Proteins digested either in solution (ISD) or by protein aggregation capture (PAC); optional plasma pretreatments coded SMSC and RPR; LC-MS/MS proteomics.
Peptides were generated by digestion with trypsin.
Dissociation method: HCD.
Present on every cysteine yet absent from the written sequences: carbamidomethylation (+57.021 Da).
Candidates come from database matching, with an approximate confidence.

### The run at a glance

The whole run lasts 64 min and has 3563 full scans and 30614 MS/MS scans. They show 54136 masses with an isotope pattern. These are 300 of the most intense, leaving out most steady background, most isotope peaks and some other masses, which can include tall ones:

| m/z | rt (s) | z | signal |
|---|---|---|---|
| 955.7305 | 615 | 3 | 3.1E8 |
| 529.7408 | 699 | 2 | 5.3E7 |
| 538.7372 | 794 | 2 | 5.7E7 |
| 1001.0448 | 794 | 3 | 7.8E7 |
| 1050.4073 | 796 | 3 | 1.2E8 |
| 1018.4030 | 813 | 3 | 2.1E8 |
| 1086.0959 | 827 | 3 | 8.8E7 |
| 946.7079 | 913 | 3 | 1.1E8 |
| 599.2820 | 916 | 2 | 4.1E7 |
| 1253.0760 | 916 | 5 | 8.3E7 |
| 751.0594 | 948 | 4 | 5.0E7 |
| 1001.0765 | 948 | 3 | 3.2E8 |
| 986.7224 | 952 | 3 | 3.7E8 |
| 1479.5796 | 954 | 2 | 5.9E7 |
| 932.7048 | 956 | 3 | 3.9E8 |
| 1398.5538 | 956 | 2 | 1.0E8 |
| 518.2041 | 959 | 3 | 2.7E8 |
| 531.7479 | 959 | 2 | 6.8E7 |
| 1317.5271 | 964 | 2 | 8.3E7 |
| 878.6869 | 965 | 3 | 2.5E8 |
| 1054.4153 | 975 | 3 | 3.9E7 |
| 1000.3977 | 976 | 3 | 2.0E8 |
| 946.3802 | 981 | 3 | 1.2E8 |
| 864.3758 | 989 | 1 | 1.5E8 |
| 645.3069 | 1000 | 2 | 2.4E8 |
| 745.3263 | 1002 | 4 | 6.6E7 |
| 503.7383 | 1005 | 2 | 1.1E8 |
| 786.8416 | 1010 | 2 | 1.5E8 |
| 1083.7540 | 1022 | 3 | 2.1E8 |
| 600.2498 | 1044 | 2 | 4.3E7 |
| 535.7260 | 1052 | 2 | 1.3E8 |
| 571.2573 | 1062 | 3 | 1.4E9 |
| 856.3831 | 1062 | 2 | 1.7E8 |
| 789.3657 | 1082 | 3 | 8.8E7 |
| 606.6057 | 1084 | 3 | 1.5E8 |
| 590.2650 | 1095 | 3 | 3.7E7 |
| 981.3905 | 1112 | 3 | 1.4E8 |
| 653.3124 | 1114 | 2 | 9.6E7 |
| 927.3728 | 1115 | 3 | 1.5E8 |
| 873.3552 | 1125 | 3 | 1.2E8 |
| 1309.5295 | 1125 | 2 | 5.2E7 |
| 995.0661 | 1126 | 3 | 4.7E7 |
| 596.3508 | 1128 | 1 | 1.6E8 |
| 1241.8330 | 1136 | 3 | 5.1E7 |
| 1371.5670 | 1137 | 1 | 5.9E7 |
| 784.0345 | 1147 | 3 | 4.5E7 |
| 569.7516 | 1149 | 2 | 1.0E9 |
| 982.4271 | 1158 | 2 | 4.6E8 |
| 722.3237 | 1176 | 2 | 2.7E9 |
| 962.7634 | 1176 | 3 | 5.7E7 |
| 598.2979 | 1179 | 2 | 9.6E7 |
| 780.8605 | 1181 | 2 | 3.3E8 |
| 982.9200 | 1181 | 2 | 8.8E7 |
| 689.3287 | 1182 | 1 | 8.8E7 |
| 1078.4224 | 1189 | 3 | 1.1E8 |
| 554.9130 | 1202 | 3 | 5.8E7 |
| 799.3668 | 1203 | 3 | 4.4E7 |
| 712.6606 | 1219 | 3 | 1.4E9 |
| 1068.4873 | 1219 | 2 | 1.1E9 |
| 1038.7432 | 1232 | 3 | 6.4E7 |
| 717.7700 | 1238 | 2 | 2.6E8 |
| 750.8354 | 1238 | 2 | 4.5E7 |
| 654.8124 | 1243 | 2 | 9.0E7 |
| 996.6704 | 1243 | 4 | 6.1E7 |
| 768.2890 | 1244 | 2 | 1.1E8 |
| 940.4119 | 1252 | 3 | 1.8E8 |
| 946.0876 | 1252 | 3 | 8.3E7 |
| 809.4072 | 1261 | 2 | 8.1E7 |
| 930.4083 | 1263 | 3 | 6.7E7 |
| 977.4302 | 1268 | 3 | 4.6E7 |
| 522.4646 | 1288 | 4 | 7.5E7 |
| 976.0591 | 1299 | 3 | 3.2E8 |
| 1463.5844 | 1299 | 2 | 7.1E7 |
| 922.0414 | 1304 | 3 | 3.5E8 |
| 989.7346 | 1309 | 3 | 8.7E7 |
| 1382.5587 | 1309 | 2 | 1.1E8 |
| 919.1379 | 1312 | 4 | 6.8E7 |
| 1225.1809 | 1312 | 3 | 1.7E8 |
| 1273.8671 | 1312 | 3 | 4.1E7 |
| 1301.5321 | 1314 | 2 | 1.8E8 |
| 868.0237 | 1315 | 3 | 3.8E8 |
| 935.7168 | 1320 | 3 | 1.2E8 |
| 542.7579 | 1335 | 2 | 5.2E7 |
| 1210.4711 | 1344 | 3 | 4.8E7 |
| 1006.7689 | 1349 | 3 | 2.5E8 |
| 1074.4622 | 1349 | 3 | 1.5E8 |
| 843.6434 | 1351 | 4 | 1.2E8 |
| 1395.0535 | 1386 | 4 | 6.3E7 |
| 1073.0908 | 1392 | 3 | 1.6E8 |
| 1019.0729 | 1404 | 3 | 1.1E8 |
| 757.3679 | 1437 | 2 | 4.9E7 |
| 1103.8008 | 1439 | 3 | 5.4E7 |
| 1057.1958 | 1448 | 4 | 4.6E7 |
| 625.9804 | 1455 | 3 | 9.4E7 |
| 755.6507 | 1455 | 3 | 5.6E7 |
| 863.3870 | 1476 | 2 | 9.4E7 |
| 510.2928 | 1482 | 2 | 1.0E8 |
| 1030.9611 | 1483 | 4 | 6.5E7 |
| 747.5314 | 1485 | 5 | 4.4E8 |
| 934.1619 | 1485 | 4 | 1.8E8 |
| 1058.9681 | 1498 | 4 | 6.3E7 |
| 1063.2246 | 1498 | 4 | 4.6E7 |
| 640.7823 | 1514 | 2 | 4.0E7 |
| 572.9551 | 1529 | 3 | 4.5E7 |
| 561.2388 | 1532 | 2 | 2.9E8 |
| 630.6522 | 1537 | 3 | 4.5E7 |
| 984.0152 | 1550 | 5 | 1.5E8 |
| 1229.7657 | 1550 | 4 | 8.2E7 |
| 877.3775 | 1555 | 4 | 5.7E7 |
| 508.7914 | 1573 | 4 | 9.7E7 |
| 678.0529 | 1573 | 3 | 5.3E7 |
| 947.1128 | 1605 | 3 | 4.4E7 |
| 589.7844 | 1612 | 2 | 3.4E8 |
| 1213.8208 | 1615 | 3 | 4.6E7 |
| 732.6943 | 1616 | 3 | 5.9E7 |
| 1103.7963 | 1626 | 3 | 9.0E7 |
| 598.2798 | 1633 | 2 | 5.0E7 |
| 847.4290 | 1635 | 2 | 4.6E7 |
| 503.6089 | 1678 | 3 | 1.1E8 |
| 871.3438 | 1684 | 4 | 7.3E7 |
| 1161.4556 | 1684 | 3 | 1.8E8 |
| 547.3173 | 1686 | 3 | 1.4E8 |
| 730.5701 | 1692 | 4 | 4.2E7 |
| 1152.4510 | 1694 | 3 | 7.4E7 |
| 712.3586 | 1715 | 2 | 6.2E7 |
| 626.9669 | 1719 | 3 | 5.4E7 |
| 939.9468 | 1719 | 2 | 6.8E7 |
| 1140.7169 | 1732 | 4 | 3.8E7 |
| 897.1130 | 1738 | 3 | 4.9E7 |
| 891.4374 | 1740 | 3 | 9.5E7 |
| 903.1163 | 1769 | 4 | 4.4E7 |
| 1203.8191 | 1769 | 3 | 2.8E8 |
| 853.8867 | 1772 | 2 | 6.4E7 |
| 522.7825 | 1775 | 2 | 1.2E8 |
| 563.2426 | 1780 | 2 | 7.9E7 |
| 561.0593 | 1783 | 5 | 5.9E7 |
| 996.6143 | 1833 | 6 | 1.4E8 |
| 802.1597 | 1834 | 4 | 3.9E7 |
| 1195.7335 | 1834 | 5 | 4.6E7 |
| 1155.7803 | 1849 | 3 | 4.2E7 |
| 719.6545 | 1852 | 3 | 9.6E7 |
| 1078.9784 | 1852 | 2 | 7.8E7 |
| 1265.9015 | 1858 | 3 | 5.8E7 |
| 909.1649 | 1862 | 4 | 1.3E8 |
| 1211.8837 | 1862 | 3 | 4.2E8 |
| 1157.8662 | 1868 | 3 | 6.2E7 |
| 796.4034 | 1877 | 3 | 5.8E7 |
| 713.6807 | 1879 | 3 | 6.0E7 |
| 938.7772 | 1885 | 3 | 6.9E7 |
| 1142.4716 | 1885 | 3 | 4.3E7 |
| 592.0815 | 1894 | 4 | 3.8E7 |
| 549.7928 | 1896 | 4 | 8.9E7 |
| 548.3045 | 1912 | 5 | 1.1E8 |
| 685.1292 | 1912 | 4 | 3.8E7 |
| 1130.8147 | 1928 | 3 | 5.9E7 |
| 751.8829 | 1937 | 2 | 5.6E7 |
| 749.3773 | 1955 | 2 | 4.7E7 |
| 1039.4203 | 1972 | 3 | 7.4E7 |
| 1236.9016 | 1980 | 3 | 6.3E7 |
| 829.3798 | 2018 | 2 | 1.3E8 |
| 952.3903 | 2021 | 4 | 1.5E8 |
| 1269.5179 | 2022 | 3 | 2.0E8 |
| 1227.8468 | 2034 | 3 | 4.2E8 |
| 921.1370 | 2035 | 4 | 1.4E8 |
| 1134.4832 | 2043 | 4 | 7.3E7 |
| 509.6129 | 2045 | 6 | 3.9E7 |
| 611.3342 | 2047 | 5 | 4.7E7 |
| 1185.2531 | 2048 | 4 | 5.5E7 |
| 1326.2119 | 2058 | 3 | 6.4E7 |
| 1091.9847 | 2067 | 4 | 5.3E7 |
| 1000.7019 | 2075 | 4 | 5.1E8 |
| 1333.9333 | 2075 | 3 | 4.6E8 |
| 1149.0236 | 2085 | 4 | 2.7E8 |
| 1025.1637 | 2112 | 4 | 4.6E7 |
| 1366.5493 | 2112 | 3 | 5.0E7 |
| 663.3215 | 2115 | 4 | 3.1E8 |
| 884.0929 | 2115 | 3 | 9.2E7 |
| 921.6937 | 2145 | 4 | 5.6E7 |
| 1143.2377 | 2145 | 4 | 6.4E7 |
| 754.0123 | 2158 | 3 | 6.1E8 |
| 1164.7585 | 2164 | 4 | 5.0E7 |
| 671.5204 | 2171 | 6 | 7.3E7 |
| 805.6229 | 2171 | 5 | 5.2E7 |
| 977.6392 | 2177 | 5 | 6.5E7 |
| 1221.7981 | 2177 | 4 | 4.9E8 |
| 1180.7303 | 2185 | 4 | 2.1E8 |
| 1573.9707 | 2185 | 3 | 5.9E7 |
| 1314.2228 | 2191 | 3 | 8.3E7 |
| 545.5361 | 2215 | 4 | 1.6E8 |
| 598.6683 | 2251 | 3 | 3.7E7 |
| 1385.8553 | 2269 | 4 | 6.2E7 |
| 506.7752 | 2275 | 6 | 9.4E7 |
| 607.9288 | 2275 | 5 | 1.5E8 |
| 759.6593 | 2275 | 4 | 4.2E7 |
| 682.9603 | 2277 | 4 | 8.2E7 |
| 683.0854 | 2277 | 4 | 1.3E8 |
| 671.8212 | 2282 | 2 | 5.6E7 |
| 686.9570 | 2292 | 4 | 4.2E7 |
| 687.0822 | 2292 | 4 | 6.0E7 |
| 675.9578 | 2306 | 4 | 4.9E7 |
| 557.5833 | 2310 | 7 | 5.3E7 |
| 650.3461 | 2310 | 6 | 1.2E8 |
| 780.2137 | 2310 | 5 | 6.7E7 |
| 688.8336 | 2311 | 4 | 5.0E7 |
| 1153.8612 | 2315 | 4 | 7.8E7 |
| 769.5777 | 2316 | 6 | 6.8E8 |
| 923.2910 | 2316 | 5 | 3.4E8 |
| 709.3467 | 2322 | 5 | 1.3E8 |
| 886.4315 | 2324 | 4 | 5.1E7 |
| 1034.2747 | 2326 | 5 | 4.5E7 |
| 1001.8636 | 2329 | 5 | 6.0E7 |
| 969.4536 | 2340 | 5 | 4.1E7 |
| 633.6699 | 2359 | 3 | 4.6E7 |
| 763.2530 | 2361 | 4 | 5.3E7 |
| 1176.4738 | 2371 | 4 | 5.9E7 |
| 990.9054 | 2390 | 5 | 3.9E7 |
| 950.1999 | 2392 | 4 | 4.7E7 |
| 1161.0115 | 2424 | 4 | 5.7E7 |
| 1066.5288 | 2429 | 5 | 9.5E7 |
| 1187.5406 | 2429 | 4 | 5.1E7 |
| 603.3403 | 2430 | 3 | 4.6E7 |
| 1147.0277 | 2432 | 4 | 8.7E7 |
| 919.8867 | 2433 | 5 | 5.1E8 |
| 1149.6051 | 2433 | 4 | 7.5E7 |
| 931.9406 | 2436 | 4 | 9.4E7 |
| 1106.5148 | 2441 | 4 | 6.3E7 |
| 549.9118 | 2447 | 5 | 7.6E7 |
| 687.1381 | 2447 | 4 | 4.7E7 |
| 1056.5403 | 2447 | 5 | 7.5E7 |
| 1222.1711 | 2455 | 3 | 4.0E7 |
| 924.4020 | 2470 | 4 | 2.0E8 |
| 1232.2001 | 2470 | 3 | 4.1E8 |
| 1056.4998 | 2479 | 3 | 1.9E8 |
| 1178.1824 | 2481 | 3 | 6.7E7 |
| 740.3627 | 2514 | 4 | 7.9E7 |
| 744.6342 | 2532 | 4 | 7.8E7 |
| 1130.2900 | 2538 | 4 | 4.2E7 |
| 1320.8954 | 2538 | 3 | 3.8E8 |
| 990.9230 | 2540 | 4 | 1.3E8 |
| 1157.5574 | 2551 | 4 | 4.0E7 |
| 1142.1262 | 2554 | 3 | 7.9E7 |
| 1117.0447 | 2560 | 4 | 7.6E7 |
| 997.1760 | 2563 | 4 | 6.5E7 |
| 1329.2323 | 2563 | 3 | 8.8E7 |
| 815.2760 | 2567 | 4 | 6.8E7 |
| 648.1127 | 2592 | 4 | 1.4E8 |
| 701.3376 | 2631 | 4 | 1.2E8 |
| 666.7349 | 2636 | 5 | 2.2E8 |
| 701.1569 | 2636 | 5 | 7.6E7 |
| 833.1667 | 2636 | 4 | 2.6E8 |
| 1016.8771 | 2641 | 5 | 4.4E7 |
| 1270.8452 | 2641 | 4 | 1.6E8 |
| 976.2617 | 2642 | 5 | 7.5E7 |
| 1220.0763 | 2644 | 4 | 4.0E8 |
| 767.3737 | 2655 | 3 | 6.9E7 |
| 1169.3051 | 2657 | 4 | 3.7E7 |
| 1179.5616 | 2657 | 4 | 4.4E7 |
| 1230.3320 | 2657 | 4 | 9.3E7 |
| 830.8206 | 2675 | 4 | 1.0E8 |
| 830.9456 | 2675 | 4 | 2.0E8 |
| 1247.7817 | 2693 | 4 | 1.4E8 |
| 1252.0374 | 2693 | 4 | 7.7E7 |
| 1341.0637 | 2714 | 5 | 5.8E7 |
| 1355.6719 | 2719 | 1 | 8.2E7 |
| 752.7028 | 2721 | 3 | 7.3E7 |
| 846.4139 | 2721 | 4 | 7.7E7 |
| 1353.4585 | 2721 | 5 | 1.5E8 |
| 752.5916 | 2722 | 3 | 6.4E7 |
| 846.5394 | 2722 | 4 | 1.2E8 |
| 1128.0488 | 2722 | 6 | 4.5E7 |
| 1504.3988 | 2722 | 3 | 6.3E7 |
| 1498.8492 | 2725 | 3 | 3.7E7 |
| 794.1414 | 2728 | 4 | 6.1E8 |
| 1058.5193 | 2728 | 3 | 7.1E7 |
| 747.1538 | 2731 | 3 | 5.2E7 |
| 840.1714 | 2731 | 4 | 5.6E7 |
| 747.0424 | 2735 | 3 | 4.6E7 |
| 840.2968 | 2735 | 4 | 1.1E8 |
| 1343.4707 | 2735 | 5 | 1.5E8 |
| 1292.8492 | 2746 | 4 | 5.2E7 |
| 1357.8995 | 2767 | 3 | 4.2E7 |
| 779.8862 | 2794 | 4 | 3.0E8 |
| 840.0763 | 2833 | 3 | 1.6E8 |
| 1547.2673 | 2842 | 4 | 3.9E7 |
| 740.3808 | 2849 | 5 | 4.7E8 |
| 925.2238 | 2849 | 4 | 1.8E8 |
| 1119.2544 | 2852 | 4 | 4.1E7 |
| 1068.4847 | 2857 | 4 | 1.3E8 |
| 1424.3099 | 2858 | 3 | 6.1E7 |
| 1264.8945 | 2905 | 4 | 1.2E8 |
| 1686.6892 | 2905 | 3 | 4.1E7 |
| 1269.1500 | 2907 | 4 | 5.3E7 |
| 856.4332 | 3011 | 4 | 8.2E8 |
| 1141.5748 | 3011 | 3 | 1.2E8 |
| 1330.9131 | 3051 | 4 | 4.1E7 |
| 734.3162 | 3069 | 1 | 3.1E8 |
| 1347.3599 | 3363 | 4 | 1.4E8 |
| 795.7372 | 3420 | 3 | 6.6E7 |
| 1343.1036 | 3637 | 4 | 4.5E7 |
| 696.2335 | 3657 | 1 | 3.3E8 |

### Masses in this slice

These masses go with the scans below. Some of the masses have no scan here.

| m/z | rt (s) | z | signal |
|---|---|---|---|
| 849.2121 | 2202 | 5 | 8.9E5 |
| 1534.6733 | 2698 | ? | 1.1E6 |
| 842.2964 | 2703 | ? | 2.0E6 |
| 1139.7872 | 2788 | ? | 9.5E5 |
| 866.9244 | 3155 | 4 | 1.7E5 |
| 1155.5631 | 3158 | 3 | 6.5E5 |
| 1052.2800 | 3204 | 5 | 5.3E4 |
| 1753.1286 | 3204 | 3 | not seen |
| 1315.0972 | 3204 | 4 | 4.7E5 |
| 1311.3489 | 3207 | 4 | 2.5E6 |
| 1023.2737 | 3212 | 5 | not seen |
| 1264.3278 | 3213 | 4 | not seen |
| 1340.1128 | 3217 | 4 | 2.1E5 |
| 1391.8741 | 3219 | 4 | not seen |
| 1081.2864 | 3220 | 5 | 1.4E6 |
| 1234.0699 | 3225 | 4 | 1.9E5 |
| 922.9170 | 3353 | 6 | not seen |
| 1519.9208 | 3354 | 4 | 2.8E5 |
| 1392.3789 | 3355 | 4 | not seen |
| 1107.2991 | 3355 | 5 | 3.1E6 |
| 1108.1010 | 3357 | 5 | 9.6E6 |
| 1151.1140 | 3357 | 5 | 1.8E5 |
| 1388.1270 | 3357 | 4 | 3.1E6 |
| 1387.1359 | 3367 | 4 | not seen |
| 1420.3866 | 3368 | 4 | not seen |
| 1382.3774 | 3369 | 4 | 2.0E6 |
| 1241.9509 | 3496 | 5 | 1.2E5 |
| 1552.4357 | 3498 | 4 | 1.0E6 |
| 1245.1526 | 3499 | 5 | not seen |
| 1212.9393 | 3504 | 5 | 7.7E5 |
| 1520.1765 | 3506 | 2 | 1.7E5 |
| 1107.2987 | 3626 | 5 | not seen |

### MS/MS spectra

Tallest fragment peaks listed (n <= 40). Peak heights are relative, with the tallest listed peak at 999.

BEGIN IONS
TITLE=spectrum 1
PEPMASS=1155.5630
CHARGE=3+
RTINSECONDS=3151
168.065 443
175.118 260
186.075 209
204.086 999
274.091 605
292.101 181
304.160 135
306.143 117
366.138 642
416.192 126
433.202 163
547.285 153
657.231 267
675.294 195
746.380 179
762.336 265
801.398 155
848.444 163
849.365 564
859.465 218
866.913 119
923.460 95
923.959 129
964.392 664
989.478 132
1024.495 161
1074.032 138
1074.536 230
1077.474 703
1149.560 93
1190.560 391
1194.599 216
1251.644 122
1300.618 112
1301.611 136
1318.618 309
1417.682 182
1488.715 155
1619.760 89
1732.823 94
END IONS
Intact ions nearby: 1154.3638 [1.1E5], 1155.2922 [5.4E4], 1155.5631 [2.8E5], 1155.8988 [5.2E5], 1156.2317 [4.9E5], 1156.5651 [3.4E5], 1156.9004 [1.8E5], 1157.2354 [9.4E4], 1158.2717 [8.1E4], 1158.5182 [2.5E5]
Matched peaks: y1 at 175.118, y2 at 304.160, y3 at 433.202, y6 at 762.336, y7 at 849.365, y8 at 964.392, y9 at 1077.474, y10 at 1190.560, y11 at 1318.618, y12 at 1417.682, y13 at 1488.715, y14 at 1619.760, b3 at 306.143, b6 at 547.285, b8 at 746.380, b9 at 859.465, b18 at 1732.823, b5-H2O at 416.192, prec-H2O+++ at 1149.560
Leading candidate: SFAAGIQALGGTNINDAMLMAVQLLDSSNQEER 0.99

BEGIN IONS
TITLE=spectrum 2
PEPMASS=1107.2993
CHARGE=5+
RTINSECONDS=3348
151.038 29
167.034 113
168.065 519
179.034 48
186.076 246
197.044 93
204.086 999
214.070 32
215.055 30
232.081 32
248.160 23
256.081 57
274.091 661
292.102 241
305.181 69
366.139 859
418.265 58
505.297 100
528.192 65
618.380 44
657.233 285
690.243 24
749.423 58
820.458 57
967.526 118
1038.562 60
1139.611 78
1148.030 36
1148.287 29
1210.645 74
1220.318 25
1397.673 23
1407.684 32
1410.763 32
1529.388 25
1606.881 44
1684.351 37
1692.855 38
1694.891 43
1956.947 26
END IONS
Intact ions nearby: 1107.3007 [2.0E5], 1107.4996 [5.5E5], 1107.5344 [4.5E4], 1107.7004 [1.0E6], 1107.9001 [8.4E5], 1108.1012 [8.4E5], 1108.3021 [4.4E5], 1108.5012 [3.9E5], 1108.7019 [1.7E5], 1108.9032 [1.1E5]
Matched peaks: no assignments
Leading candidate: unassigned

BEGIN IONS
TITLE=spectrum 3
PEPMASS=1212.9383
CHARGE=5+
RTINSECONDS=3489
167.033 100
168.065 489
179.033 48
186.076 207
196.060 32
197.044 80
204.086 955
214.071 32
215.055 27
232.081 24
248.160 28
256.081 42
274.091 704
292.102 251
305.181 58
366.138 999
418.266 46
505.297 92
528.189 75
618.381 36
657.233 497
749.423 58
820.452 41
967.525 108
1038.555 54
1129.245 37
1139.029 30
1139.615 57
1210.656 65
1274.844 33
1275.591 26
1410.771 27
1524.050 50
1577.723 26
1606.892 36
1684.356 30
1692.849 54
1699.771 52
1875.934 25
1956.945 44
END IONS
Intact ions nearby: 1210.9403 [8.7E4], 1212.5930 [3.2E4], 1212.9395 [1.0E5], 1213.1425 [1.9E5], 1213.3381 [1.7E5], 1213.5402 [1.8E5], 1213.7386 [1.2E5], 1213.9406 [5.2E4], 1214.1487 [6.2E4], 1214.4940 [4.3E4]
Matched peaks: no assignments
Leading candidate: none found

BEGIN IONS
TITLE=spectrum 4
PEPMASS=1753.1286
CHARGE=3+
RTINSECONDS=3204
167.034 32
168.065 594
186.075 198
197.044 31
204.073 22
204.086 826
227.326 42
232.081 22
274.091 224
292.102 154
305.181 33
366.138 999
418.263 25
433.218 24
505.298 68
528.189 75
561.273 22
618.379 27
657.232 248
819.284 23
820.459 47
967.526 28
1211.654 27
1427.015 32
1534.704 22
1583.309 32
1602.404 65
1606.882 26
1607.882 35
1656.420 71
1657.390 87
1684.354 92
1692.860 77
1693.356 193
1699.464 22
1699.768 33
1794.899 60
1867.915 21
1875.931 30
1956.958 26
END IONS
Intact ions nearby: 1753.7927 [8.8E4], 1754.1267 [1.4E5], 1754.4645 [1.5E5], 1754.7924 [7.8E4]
Matched peaks: no assignments
Leading candidate: unknown

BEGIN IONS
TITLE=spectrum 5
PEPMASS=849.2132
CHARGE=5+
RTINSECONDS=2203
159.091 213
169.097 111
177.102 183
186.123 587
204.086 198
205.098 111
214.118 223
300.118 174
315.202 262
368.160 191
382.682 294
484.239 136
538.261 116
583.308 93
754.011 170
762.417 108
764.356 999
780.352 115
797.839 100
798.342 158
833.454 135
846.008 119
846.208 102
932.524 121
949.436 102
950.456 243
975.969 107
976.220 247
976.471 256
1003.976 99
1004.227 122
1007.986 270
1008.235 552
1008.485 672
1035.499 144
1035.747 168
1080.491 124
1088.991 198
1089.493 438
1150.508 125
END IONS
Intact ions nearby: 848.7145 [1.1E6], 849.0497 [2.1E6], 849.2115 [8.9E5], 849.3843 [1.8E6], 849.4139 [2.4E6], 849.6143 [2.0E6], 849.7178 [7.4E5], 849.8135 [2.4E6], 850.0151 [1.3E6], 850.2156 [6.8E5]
Matched peaks: y3 at 315.202, y7 at 762.417, y8 at 833.454, y9 at 932.524, b2 at 214.118, a2 at 186.123
Leading candidate: NVQFNYPHTSVTDVTQNNFHNYFGGSEIVVAGKFDPAK 0.60; or another sequence or form 0.40

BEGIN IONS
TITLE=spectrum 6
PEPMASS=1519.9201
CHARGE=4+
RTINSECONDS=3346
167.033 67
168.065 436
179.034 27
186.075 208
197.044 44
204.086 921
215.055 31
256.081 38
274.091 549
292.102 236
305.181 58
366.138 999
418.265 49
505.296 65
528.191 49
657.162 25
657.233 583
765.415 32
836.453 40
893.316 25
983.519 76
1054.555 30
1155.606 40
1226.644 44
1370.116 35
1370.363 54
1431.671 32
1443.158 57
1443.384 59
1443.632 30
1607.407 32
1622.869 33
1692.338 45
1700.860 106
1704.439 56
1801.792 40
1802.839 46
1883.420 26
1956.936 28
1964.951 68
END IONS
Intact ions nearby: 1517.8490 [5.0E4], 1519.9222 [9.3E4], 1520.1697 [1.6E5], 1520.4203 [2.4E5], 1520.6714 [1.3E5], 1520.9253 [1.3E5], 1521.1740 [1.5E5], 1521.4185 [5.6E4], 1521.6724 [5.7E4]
Matched peaks: y3 at 305.181, y4 at 418.265, y5 at 505.296, y7 at 765.415, y8 at 836.453, y9 at 983.519, y10 at 1054.555, y11 at 1155.606, y12 at 1226.644, y16 at 1622.869, HexNAc-2H2O oxonium at 168.065, HexNAc-H2O oxonium at 186.075, HexNAc oxonium at 204.086, NeuAc-H2O oxonium at 274.091, NeuAc oxonium at 292.102, HexHexNAc oxonium at 366.138, Hex2HexNAc oxonium at 528.191, HexHexNAcNeuAc oxonium at 657.233, Y1++ at 1700.860, Y3++ at 1883.420
Leading candidate: QLAHQSNSTNIFFSPVSIATAFAM(ox)LSLGTK plus an N-glycan near 2879 Da; its composition is open 0.90

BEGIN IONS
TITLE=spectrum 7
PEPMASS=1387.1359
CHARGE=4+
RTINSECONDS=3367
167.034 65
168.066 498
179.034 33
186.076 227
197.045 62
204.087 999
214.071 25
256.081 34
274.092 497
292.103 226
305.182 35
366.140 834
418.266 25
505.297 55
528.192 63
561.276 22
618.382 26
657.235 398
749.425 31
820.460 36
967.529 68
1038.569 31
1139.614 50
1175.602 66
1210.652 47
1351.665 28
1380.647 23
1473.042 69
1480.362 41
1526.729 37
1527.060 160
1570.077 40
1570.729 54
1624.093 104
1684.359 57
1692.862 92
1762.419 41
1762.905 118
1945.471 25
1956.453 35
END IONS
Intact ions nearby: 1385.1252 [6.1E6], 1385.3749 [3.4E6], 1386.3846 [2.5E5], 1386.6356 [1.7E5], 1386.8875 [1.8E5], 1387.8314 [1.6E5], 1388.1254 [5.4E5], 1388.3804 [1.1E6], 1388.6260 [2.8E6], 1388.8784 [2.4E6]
Matched peaks: y3 at 305.182, y4 at 418.266, y5 at 505.297, y6 at 618.382, y7 at 749.425, y8 at 820.460, y9 at 967.529, y10 at 1038.569, y11 at 1139.614, y12 at 1210.652, b5-NH3 at 561.276, HexNAc-2H2O oxonium at 168.066, HexNAc-H2O oxonium at 186.076, HexNAc oxonium at 204.087, HexHexNAc oxonium at 366.140, Hex2HexNAc oxonium at 528.192, Y1++ at 1692.862, Y4++ at 1956.453
Leading candidate: QLAHQSNSTNIFFSPVSIATAFAMLSLGTK carrying about 2362 Da of N-glycan of unsettled composition, taking the precursor as the M+2 isotope peak 0.90

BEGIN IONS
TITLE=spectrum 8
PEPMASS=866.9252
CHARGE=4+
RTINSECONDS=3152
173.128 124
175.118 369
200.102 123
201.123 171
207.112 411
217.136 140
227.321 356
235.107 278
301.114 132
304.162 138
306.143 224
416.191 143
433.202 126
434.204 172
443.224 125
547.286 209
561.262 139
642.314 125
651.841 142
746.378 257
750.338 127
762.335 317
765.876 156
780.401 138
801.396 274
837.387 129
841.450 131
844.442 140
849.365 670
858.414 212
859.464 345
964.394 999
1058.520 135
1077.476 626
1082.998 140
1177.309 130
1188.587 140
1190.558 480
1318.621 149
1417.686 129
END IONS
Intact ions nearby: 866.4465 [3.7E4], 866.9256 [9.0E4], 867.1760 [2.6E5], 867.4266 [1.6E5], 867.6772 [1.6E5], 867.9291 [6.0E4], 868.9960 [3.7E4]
Same neutral mass as scan 1, in a different charge state and at about the same time. Shared peaks include scan 1's y3, y6, y7, y8, y9, y10, y11 and y12.
Matched peaks: y1 at 175.118, y2 at 304.162, y3 at 433.202, y4 at 561.262, y6 at 762.335, y7 at 849.365, y8 at 964.394, y9 at 1077.476, y10 at 1190.558, y11 at 1318.621, y12 at 1417.686, b2 at 235.107, b3 at 306.143, b5 at 434.204, b6 at 547.286, b8 at 746.378, b9 at 859.464, b13 at 1188.587, y15-NH3++ at 858.414, b5-H2O at 416.191, b9-H2O at 841.450, a2 at 207.112, internal QA at 200.102, internal NDA at 301.114, internal TNIN at 443.224
Leading candidate: SFAAGIQALGGTNINDAMLMAVQLLDSSNQEER 0.99

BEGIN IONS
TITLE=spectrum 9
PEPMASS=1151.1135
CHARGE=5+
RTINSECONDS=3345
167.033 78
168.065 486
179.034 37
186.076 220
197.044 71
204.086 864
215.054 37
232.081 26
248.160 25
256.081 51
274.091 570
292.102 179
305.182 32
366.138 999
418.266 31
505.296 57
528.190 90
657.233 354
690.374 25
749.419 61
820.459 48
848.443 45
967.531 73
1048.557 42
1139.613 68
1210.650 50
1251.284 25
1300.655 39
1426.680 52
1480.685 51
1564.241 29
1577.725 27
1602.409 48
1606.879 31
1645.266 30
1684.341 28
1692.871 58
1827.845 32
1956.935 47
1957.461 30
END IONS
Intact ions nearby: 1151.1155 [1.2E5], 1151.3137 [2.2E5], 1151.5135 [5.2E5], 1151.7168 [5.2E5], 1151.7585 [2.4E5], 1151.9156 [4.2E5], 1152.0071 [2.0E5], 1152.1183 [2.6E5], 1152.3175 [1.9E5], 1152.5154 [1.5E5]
Matched peaks: no assignments
Leading candidate: unassigned

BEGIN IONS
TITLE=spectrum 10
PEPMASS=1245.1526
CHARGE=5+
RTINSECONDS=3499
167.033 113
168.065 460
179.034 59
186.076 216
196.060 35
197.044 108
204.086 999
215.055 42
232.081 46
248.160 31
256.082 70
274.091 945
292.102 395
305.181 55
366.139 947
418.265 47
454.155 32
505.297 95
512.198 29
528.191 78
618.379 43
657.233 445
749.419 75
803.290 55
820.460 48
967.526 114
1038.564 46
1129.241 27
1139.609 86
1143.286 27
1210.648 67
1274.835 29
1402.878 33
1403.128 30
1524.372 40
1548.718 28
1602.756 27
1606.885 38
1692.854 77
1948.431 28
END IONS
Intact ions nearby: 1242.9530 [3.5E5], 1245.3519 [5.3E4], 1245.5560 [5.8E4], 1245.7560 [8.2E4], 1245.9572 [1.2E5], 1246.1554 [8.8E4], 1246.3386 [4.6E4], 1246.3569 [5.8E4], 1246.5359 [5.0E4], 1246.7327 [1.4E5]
Matched peaks: no assignments
Leading candidate: none found

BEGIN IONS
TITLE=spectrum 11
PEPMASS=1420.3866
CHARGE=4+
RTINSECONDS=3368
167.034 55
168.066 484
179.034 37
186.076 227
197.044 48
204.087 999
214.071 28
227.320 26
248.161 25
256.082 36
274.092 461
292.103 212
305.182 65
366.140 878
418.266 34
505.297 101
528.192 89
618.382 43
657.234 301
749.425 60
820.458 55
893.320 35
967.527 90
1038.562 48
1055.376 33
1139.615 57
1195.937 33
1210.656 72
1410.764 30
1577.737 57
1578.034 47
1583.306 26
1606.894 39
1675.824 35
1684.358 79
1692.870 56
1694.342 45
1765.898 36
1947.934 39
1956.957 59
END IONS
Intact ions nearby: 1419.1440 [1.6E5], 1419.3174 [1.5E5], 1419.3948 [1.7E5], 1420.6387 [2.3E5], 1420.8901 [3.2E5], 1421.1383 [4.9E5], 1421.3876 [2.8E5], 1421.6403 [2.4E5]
Matched peaks: y2 at 248.161, y3 at 305.182, y4 at 418.266, y5 at 505.297, y6 at 618.382, y7 at 749.425, y8 at 820.458, y9 at 967.527, y10 at 1038.562, y11 at 1139.615, y12 at 1210.656, y14 at 1410.764, y16 at 1606.894, HexNAc-2H2O oxonium at 168.066, HexNAc-H2O oxonium at 186.076, HexNAc oxonium at 204.087, HexHexNAc oxonium at 366.140, Hex2HexNAc oxonium at 528.192, Y1++ at 1692.870, Y1+Fuc++ at 1765.898
Leading candidate: QLAHQSNSTNIFFSPVSIATAFAMLSLGTK with an N-glycan of about 2497 Da, composition not settled 0.90

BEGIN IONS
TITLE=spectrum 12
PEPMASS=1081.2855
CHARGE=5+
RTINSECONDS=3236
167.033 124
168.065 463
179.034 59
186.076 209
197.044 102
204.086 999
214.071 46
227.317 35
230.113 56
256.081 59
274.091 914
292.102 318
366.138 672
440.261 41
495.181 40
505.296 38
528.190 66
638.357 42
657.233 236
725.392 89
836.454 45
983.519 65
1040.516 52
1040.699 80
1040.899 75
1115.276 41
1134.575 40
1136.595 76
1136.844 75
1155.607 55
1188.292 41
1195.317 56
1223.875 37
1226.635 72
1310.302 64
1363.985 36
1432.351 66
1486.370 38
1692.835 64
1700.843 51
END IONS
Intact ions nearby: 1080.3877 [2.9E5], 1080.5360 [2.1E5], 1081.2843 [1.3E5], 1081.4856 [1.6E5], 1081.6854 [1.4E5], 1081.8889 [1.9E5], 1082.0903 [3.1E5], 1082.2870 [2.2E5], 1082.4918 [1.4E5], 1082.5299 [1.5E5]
Matched peaks: no assignments
Leading candidate: unidentified

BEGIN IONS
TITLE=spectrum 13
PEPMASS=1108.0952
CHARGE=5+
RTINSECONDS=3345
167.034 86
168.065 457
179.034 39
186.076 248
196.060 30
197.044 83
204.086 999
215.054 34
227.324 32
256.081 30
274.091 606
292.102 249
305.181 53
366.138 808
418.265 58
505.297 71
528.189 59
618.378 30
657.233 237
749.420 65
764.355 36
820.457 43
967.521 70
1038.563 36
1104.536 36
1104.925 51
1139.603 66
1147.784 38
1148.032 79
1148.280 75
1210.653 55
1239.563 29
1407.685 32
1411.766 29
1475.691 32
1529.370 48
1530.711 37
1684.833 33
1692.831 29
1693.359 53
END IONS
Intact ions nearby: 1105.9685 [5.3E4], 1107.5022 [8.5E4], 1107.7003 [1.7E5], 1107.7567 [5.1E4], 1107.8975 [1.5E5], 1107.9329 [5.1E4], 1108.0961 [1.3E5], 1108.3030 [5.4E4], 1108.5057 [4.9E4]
Matched peaks: no assignments
Leading candidate: not identified

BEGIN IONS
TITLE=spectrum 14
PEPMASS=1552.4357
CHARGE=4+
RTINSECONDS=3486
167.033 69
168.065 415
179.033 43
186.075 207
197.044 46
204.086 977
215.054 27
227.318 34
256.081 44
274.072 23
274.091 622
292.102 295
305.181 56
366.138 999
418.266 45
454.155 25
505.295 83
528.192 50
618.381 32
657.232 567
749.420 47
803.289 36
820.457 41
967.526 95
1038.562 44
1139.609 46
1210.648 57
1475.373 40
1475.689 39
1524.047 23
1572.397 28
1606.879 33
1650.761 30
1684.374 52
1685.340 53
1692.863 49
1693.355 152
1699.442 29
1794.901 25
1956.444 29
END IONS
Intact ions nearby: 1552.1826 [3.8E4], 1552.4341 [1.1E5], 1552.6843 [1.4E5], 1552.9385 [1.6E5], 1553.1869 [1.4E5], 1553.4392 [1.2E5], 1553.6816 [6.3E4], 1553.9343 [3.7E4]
Matched peaks: y3 at 305.181, y4 at 418.266, y5 at 505.295, y6 at 618.381, y7 at 749.420, y8 at 820.457, y9 at 967.526, y10 at 1038.562, y11 at 1139.609, y12 at 1210.648, y16 at 1606.879, HexNAc-2H2O oxonium at 168.065, HexNAc-H2O oxonium at 186.075, HexNAc oxonium at 204.086, NeuAc-H2O oxonium at 274.091, NeuAc oxonium at 292.102, HexHexNAc oxonium at 366.138, Hex2HexNAc oxonium at 528.192, HexHexNAcNeuAc oxonium at 657.232, Y1++ at 1692.863, Y4++ at 1956.444, Y1++ iso1 at 1693.355
Leading candidate: QLAHQSN(HexNAc5Hex7NeuAc3)STNIFFSPVSIATAFAMLSLGTK at M+2 0.90

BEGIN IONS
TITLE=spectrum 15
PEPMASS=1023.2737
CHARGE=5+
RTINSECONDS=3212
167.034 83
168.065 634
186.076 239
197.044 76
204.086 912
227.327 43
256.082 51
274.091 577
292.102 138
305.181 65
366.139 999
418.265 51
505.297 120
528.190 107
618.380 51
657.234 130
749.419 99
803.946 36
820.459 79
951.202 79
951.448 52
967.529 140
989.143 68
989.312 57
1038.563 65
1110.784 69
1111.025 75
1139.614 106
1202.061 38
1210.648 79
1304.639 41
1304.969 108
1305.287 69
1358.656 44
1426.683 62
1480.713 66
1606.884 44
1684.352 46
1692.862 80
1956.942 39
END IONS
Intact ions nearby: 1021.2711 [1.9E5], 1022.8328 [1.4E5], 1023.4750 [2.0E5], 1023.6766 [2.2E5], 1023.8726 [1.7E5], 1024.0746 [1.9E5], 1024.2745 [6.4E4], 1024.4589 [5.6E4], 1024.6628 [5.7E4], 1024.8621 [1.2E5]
Matched peaks: y3 at 305.181, y4 at 418.265, y5 at 505.297, y6 at 618.380, y7 at 749.419, y8 at 820.459, y9 at 967.529, y10 at 1038.563, y11 at 1139.614, y12 at 1210.648, y16 at 1606.884, y16++ at 803.946, HexNAc-2H2O oxonium at 168.065, HexNAc-H2O oxonium at 186.076, HexNAc oxonium at 204.086, HexHexNAc oxonium at 366.139, Hex2HexNAc oxonium at 528.190, Y4+++ at 1304.639, Y5+++ at 1358.656, Y1++ at 1692.862, Y4+++ iso1 at 1304.969
Leading candidate: QLAHQSNSTNIFFSPVSIATAFAMLSLGTK with an N-glycan of about 1931 Da, composition not settled 0.90

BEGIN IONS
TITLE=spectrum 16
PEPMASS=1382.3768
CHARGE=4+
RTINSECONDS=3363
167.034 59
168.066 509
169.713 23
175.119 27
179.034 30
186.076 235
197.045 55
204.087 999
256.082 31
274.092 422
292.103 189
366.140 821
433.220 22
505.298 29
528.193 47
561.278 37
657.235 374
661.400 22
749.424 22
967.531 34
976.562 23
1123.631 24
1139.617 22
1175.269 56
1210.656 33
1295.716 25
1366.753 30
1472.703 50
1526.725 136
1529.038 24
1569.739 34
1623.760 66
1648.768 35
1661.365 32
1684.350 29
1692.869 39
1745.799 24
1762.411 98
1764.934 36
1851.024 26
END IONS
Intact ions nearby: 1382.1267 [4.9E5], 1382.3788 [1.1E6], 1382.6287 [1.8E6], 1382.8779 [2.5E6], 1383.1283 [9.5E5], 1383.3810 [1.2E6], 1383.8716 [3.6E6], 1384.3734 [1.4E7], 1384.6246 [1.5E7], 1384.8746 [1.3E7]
Matched peaks: no assignments
Leading candidate: unidentified

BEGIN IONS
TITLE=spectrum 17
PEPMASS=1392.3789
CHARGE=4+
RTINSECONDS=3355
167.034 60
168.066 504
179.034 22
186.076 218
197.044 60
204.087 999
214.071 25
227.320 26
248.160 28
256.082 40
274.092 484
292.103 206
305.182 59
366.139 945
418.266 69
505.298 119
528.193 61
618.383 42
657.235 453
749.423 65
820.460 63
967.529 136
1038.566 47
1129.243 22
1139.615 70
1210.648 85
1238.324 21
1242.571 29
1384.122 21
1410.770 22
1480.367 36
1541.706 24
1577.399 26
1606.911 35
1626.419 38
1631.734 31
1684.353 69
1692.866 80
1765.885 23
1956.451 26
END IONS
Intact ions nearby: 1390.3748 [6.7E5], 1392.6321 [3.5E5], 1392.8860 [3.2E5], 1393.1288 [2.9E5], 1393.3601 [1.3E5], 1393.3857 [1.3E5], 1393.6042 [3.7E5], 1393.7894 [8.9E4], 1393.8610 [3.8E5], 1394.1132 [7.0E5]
Matched peaks: y2 at 248.160, y3 at 305.182, y4 at 418.266, y5 at 505.298, y6 at 618.383, y7 at 749.423, y8 at 820.460, y9 at 967.529, y10 at 1038.566, y11 at 1139.615, y12 at 1210.648, y14 at 1410.770, HexNAc-2H2O oxonium at 168.066, HexNAc-H2O oxonium at 186.076, HexNAc oxonium at 204.087, NeuAc-H2O oxonium at 274.092, NeuAc oxonium at 292.103, HexHexNAc oxonium at 366.139, Hex2HexNAc oxonium at 528.193, HexHexNAcNeuAc oxonium at 657.235, Y1++ at 1692.866, Y1+Fuc++ at 1765.885, Y4++ at 1956.451
Leading candidate: QLAHQSN(HexNAc4Hex7Fuc1NeuAc1)STNIFFSPVSIATAFAMLSLGTK at M+1 0.90

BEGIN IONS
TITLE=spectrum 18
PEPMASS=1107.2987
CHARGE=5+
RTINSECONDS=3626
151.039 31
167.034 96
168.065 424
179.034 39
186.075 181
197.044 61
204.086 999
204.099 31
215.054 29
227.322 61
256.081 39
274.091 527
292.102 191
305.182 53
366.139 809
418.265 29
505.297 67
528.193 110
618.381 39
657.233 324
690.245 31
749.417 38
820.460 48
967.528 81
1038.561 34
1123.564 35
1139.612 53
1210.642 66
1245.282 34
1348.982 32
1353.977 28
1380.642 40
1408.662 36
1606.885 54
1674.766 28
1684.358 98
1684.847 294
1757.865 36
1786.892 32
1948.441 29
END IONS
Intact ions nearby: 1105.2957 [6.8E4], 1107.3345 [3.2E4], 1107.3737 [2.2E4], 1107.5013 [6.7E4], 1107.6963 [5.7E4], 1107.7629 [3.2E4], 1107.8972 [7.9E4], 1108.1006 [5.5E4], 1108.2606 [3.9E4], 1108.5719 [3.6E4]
Matched peaks: no assignments
Leading candidate: no peptide assigned

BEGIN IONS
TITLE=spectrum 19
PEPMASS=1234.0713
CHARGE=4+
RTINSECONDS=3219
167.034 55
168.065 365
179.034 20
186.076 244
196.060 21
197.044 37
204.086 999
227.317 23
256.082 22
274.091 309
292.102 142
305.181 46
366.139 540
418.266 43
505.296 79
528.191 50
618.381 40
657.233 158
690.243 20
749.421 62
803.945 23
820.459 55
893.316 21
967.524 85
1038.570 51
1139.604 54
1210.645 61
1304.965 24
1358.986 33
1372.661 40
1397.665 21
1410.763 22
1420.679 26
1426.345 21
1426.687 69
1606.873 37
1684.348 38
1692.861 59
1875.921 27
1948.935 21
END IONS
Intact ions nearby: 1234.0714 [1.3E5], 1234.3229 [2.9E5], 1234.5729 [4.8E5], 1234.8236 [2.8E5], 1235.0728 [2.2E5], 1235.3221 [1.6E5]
Matched peaks: no assignments
Leading candidate: unidentified

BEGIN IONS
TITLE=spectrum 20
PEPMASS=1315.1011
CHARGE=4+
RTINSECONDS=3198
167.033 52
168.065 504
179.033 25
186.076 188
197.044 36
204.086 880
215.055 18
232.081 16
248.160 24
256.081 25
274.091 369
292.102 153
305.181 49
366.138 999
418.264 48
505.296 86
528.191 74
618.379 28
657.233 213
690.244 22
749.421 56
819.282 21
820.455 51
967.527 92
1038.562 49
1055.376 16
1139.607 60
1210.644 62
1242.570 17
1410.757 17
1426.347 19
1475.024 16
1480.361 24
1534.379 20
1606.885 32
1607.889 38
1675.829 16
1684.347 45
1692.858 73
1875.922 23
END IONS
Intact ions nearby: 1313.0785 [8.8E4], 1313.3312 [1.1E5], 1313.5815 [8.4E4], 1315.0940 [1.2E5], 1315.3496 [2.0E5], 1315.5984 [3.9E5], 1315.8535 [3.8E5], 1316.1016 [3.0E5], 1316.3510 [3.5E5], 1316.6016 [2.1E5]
Matched peaks: no assignments
Leading candidate: no reliable match

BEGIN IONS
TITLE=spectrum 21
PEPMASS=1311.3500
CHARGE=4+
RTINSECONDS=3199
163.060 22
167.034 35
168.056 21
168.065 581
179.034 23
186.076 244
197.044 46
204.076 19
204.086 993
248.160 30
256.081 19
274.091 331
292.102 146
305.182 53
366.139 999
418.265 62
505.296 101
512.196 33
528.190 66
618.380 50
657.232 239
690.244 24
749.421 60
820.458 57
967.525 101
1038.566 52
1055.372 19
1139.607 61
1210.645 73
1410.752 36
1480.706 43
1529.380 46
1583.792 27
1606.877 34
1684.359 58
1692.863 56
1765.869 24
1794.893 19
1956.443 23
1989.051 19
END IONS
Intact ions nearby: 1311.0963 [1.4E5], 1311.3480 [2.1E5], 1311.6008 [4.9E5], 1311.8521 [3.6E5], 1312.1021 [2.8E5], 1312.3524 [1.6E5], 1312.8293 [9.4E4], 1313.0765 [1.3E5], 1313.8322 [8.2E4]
Matched peaks: y2 at 248.160, y3 at 305.182, y4 at 418.265, y5 at 505.296, y6 at 618.380, y7 at 749.421, y8 at 820.458, y9 at 967.525, y10 at 1038.566, y11 at 1139.607, y12 at 1210.645, y14 at 1410.752, y16 at 1606.877, HexNAc-2H2O oxonium at 168.065, HexNAc-H2O oxonium at 186.076, HexNAc oxonium at 204.086, NeuAc-H2O oxonium at 274.091, NeuAc oxonium at 292.102, HexHexNAc oxonium at 366.139, HexHexNAcFuc oxonium at 512.196, Hex2HexNAc oxonium at 528.190, HexHexNAcNeuAc oxonium at 657.232, Y1++ at 1692.863, Y1+Fuc++ at 1765.869, Y4++ at 1956.443
Leading candidate: QLAHQSN(HexNAc4Hex5Fuc1NeuAc1)STNIFFSPVSIATAFAMLSLGTK at M+1 0.90

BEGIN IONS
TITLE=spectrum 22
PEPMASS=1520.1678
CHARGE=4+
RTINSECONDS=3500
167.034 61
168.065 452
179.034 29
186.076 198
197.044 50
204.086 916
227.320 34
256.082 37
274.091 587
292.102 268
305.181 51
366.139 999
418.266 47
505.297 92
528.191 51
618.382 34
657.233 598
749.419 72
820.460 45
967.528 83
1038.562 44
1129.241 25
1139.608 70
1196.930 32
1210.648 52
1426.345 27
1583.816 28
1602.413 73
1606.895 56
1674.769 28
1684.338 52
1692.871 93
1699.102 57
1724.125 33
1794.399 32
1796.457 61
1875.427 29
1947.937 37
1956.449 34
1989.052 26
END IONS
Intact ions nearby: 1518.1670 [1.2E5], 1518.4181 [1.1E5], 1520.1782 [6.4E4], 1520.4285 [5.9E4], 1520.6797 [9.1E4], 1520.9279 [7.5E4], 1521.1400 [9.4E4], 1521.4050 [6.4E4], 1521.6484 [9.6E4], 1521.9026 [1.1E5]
Matched peaks: y3 at 305.181, y4 at 418.266, y5 at 505.297, y6 at 618.382, y7 at 749.419, y8 at 820.460, y9 at 967.528, y10 at 1038.562, y11 at 1139.608, y12 at 1210.648, y16 at 1606.895, HexNAc-2H2O oxonium at 168.065, HexNAc-H2O oxonium at 186.076, HexNAc oxonium at 204.086, NeuAc-H2O oxonium at 274.091, NeuAc oxonium at 292.102, HexHexNAc oxonium at 366.139, Hex2HexNAc oxonium at 528.191, HexHexNAcNeuAc oxonium at 657.233, Y1++ at 1692.871, Y2++ at 1794.399, Y3++ at 1875.427, Y4++ at 1956.449
Leading candidate: QLAHQSN(HexNAc5Hex8NeuAc2)STNIFFSPVSIATAFAMLSLGTK at M+2 0.90

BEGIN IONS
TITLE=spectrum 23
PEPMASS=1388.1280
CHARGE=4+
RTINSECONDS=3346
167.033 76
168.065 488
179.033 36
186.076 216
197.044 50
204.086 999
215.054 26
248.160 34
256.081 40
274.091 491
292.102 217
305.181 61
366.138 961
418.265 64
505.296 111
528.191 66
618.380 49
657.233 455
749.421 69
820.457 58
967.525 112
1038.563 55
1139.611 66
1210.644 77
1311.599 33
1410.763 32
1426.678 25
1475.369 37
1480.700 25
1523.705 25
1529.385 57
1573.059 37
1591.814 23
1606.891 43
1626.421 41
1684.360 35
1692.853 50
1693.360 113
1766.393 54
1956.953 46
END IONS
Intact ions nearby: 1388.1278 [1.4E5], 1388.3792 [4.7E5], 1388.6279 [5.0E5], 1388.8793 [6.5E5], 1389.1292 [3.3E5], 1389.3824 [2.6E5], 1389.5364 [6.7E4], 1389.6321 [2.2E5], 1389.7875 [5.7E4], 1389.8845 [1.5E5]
Matched peaks: no assignments
Leading candidate: no confident match

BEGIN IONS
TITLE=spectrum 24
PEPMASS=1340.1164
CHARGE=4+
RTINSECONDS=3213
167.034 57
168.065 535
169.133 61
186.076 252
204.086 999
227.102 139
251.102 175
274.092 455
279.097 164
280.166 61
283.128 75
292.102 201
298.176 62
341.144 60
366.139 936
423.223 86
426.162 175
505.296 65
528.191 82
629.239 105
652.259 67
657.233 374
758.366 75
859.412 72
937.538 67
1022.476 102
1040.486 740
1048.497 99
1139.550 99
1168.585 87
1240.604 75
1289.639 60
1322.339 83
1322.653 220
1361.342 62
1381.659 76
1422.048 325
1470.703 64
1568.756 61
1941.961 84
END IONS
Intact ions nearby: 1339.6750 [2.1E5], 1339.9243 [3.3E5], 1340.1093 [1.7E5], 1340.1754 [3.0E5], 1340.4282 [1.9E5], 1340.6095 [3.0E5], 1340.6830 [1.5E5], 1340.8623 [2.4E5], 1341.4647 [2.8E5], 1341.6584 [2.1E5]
Matched peaks: no assignments
Leading candidate: unknown

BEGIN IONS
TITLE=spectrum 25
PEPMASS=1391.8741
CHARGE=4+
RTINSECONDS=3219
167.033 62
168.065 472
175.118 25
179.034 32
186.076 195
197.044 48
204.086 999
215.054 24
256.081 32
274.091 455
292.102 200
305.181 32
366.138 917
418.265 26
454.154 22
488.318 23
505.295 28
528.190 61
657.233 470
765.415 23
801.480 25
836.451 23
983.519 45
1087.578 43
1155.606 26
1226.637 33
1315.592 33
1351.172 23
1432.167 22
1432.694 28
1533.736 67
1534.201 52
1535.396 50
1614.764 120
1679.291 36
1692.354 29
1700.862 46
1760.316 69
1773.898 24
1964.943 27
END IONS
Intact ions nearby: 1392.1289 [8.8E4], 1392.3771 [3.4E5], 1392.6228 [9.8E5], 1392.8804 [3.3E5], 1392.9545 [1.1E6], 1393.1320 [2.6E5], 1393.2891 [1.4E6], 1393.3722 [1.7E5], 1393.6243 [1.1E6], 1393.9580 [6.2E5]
Matched peaks: no assignments
Leading candidate: no confident match

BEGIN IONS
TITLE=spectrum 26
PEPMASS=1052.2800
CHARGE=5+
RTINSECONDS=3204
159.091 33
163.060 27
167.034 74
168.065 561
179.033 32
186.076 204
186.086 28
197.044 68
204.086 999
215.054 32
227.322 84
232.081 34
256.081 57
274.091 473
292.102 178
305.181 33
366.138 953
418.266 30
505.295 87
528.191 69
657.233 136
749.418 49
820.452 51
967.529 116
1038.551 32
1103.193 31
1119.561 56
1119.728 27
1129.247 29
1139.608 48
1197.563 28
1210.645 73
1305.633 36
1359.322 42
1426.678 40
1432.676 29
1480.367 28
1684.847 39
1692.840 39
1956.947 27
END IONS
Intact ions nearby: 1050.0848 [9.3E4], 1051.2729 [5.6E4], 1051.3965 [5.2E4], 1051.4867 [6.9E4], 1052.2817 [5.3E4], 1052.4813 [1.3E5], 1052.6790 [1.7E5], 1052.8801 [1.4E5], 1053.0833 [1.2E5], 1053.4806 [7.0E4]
Matched peaks: no assignments
Leading candidate: none found

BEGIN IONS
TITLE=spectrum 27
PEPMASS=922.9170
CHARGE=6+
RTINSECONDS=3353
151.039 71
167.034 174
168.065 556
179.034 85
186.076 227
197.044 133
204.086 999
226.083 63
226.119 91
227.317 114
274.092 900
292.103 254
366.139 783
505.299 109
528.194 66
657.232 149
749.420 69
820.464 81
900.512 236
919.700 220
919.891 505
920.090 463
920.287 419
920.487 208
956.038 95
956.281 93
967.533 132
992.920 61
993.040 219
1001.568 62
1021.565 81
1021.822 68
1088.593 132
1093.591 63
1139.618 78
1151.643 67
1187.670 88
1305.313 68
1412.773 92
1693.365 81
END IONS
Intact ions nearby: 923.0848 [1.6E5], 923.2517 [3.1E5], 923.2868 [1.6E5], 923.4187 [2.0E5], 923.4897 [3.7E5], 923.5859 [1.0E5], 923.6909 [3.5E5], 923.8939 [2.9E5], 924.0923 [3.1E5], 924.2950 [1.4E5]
Matched peaks: no assignments
Leading candidate: not identified

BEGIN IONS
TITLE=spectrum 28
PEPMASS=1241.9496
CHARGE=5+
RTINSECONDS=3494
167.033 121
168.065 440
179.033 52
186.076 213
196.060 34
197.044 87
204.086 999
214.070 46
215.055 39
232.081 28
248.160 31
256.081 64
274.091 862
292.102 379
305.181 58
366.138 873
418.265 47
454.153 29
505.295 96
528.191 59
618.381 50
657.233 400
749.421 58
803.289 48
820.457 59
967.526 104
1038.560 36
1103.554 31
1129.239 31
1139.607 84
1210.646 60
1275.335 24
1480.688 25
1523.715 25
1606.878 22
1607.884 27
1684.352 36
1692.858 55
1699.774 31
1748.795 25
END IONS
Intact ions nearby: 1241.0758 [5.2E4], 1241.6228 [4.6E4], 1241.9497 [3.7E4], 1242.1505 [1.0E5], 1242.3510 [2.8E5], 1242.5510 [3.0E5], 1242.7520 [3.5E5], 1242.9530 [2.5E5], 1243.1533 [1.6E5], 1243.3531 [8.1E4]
Matched peaks: no assignments
Leading candidate: unassigned

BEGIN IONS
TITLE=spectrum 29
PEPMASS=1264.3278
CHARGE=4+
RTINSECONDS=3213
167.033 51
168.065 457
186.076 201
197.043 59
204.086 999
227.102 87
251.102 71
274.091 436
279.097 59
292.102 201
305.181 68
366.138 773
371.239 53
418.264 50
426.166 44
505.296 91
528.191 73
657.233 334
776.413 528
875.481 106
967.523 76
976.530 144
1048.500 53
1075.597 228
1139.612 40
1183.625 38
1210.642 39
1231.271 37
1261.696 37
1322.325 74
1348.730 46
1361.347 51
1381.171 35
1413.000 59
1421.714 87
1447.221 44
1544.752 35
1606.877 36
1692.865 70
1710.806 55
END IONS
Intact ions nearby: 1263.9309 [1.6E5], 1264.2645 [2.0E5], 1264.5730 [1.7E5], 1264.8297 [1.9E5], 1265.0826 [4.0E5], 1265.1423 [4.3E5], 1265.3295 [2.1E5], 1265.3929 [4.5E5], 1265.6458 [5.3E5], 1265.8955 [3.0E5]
Matched peaks: no assignments
Leading candidate: unassigned

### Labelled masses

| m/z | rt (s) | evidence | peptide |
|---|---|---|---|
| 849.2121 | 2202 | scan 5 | NVQFNYPHTSVTDVTQNNFHNYFGGSEIVVAGKFDPAK (uncertain) |
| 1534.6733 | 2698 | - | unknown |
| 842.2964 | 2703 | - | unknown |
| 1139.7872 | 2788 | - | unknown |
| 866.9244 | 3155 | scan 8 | SFAAGIQALGGTNINDAMLMAVQLLDSSNQEER |
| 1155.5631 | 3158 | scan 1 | SFAAGIQALGGTNINDAMLMAVQLLDSSNQEER |
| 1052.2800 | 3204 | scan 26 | unknown |
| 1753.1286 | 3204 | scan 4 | unknown |
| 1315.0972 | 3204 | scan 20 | unknown |
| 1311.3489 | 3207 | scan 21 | QLAHQSN(HexNAc4Hex5Fuc1NeuAc1)STNIFFSPVSIATAFAMLSLGTK at M+1 |
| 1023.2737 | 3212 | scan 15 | QLAHQSNSTNIFFSPVSIATAFAMLSLGTK carrying about 1931 Da of N-glycan of unsettled composition |
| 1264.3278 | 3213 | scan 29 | unknown |
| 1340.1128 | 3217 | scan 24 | unknown |
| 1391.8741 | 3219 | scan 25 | unknown |
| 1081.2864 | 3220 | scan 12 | unknown |
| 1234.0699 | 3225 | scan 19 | unknown |
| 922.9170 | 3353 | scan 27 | unknown |
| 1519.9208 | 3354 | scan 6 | QLAHQSNSTNIFFSPVSIATAFAM(ox)LSLGTK, glycosylated (about 2879 Da of glycan, composition uncertain) |
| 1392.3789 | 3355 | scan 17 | QLAHQSN(HexNAc4Hex7Fuc1NeuAc1)STNIFFSPVSIATAFAMLSLGTK at M+1 |
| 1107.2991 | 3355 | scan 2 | unknown |
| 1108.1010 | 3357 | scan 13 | unknown |
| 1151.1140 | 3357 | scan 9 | unknown |
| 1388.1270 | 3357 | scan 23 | unknown |
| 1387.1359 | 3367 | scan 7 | QLAHQSNSTNIFFSPVSIATAFAMLSLGTK carrying about 2362 Da of N-glycan of unsettled composition, taking the precursor as the M+2 isotope peak |
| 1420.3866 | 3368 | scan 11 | QLAHQSNSTNIFFSPVSIATAFAMLSLGTK with an N-glycan of about 2497 Da, composition not settled |
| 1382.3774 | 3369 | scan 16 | unknown |
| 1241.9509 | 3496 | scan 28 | unknown |
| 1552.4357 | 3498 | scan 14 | QLAHQSN(HexNAc5Hex7NeuAc3)STNIFFSPVSIATAFAMLSLGTK at M+2 |
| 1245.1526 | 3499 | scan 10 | unknown |
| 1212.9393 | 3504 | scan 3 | unknown |
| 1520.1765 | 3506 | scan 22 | QLAHQSN(HexNAc5Hex8NeuAc2)STNIFFSPVSIATAFAMLSLGTK at M+2 |
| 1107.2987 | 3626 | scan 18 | unknown |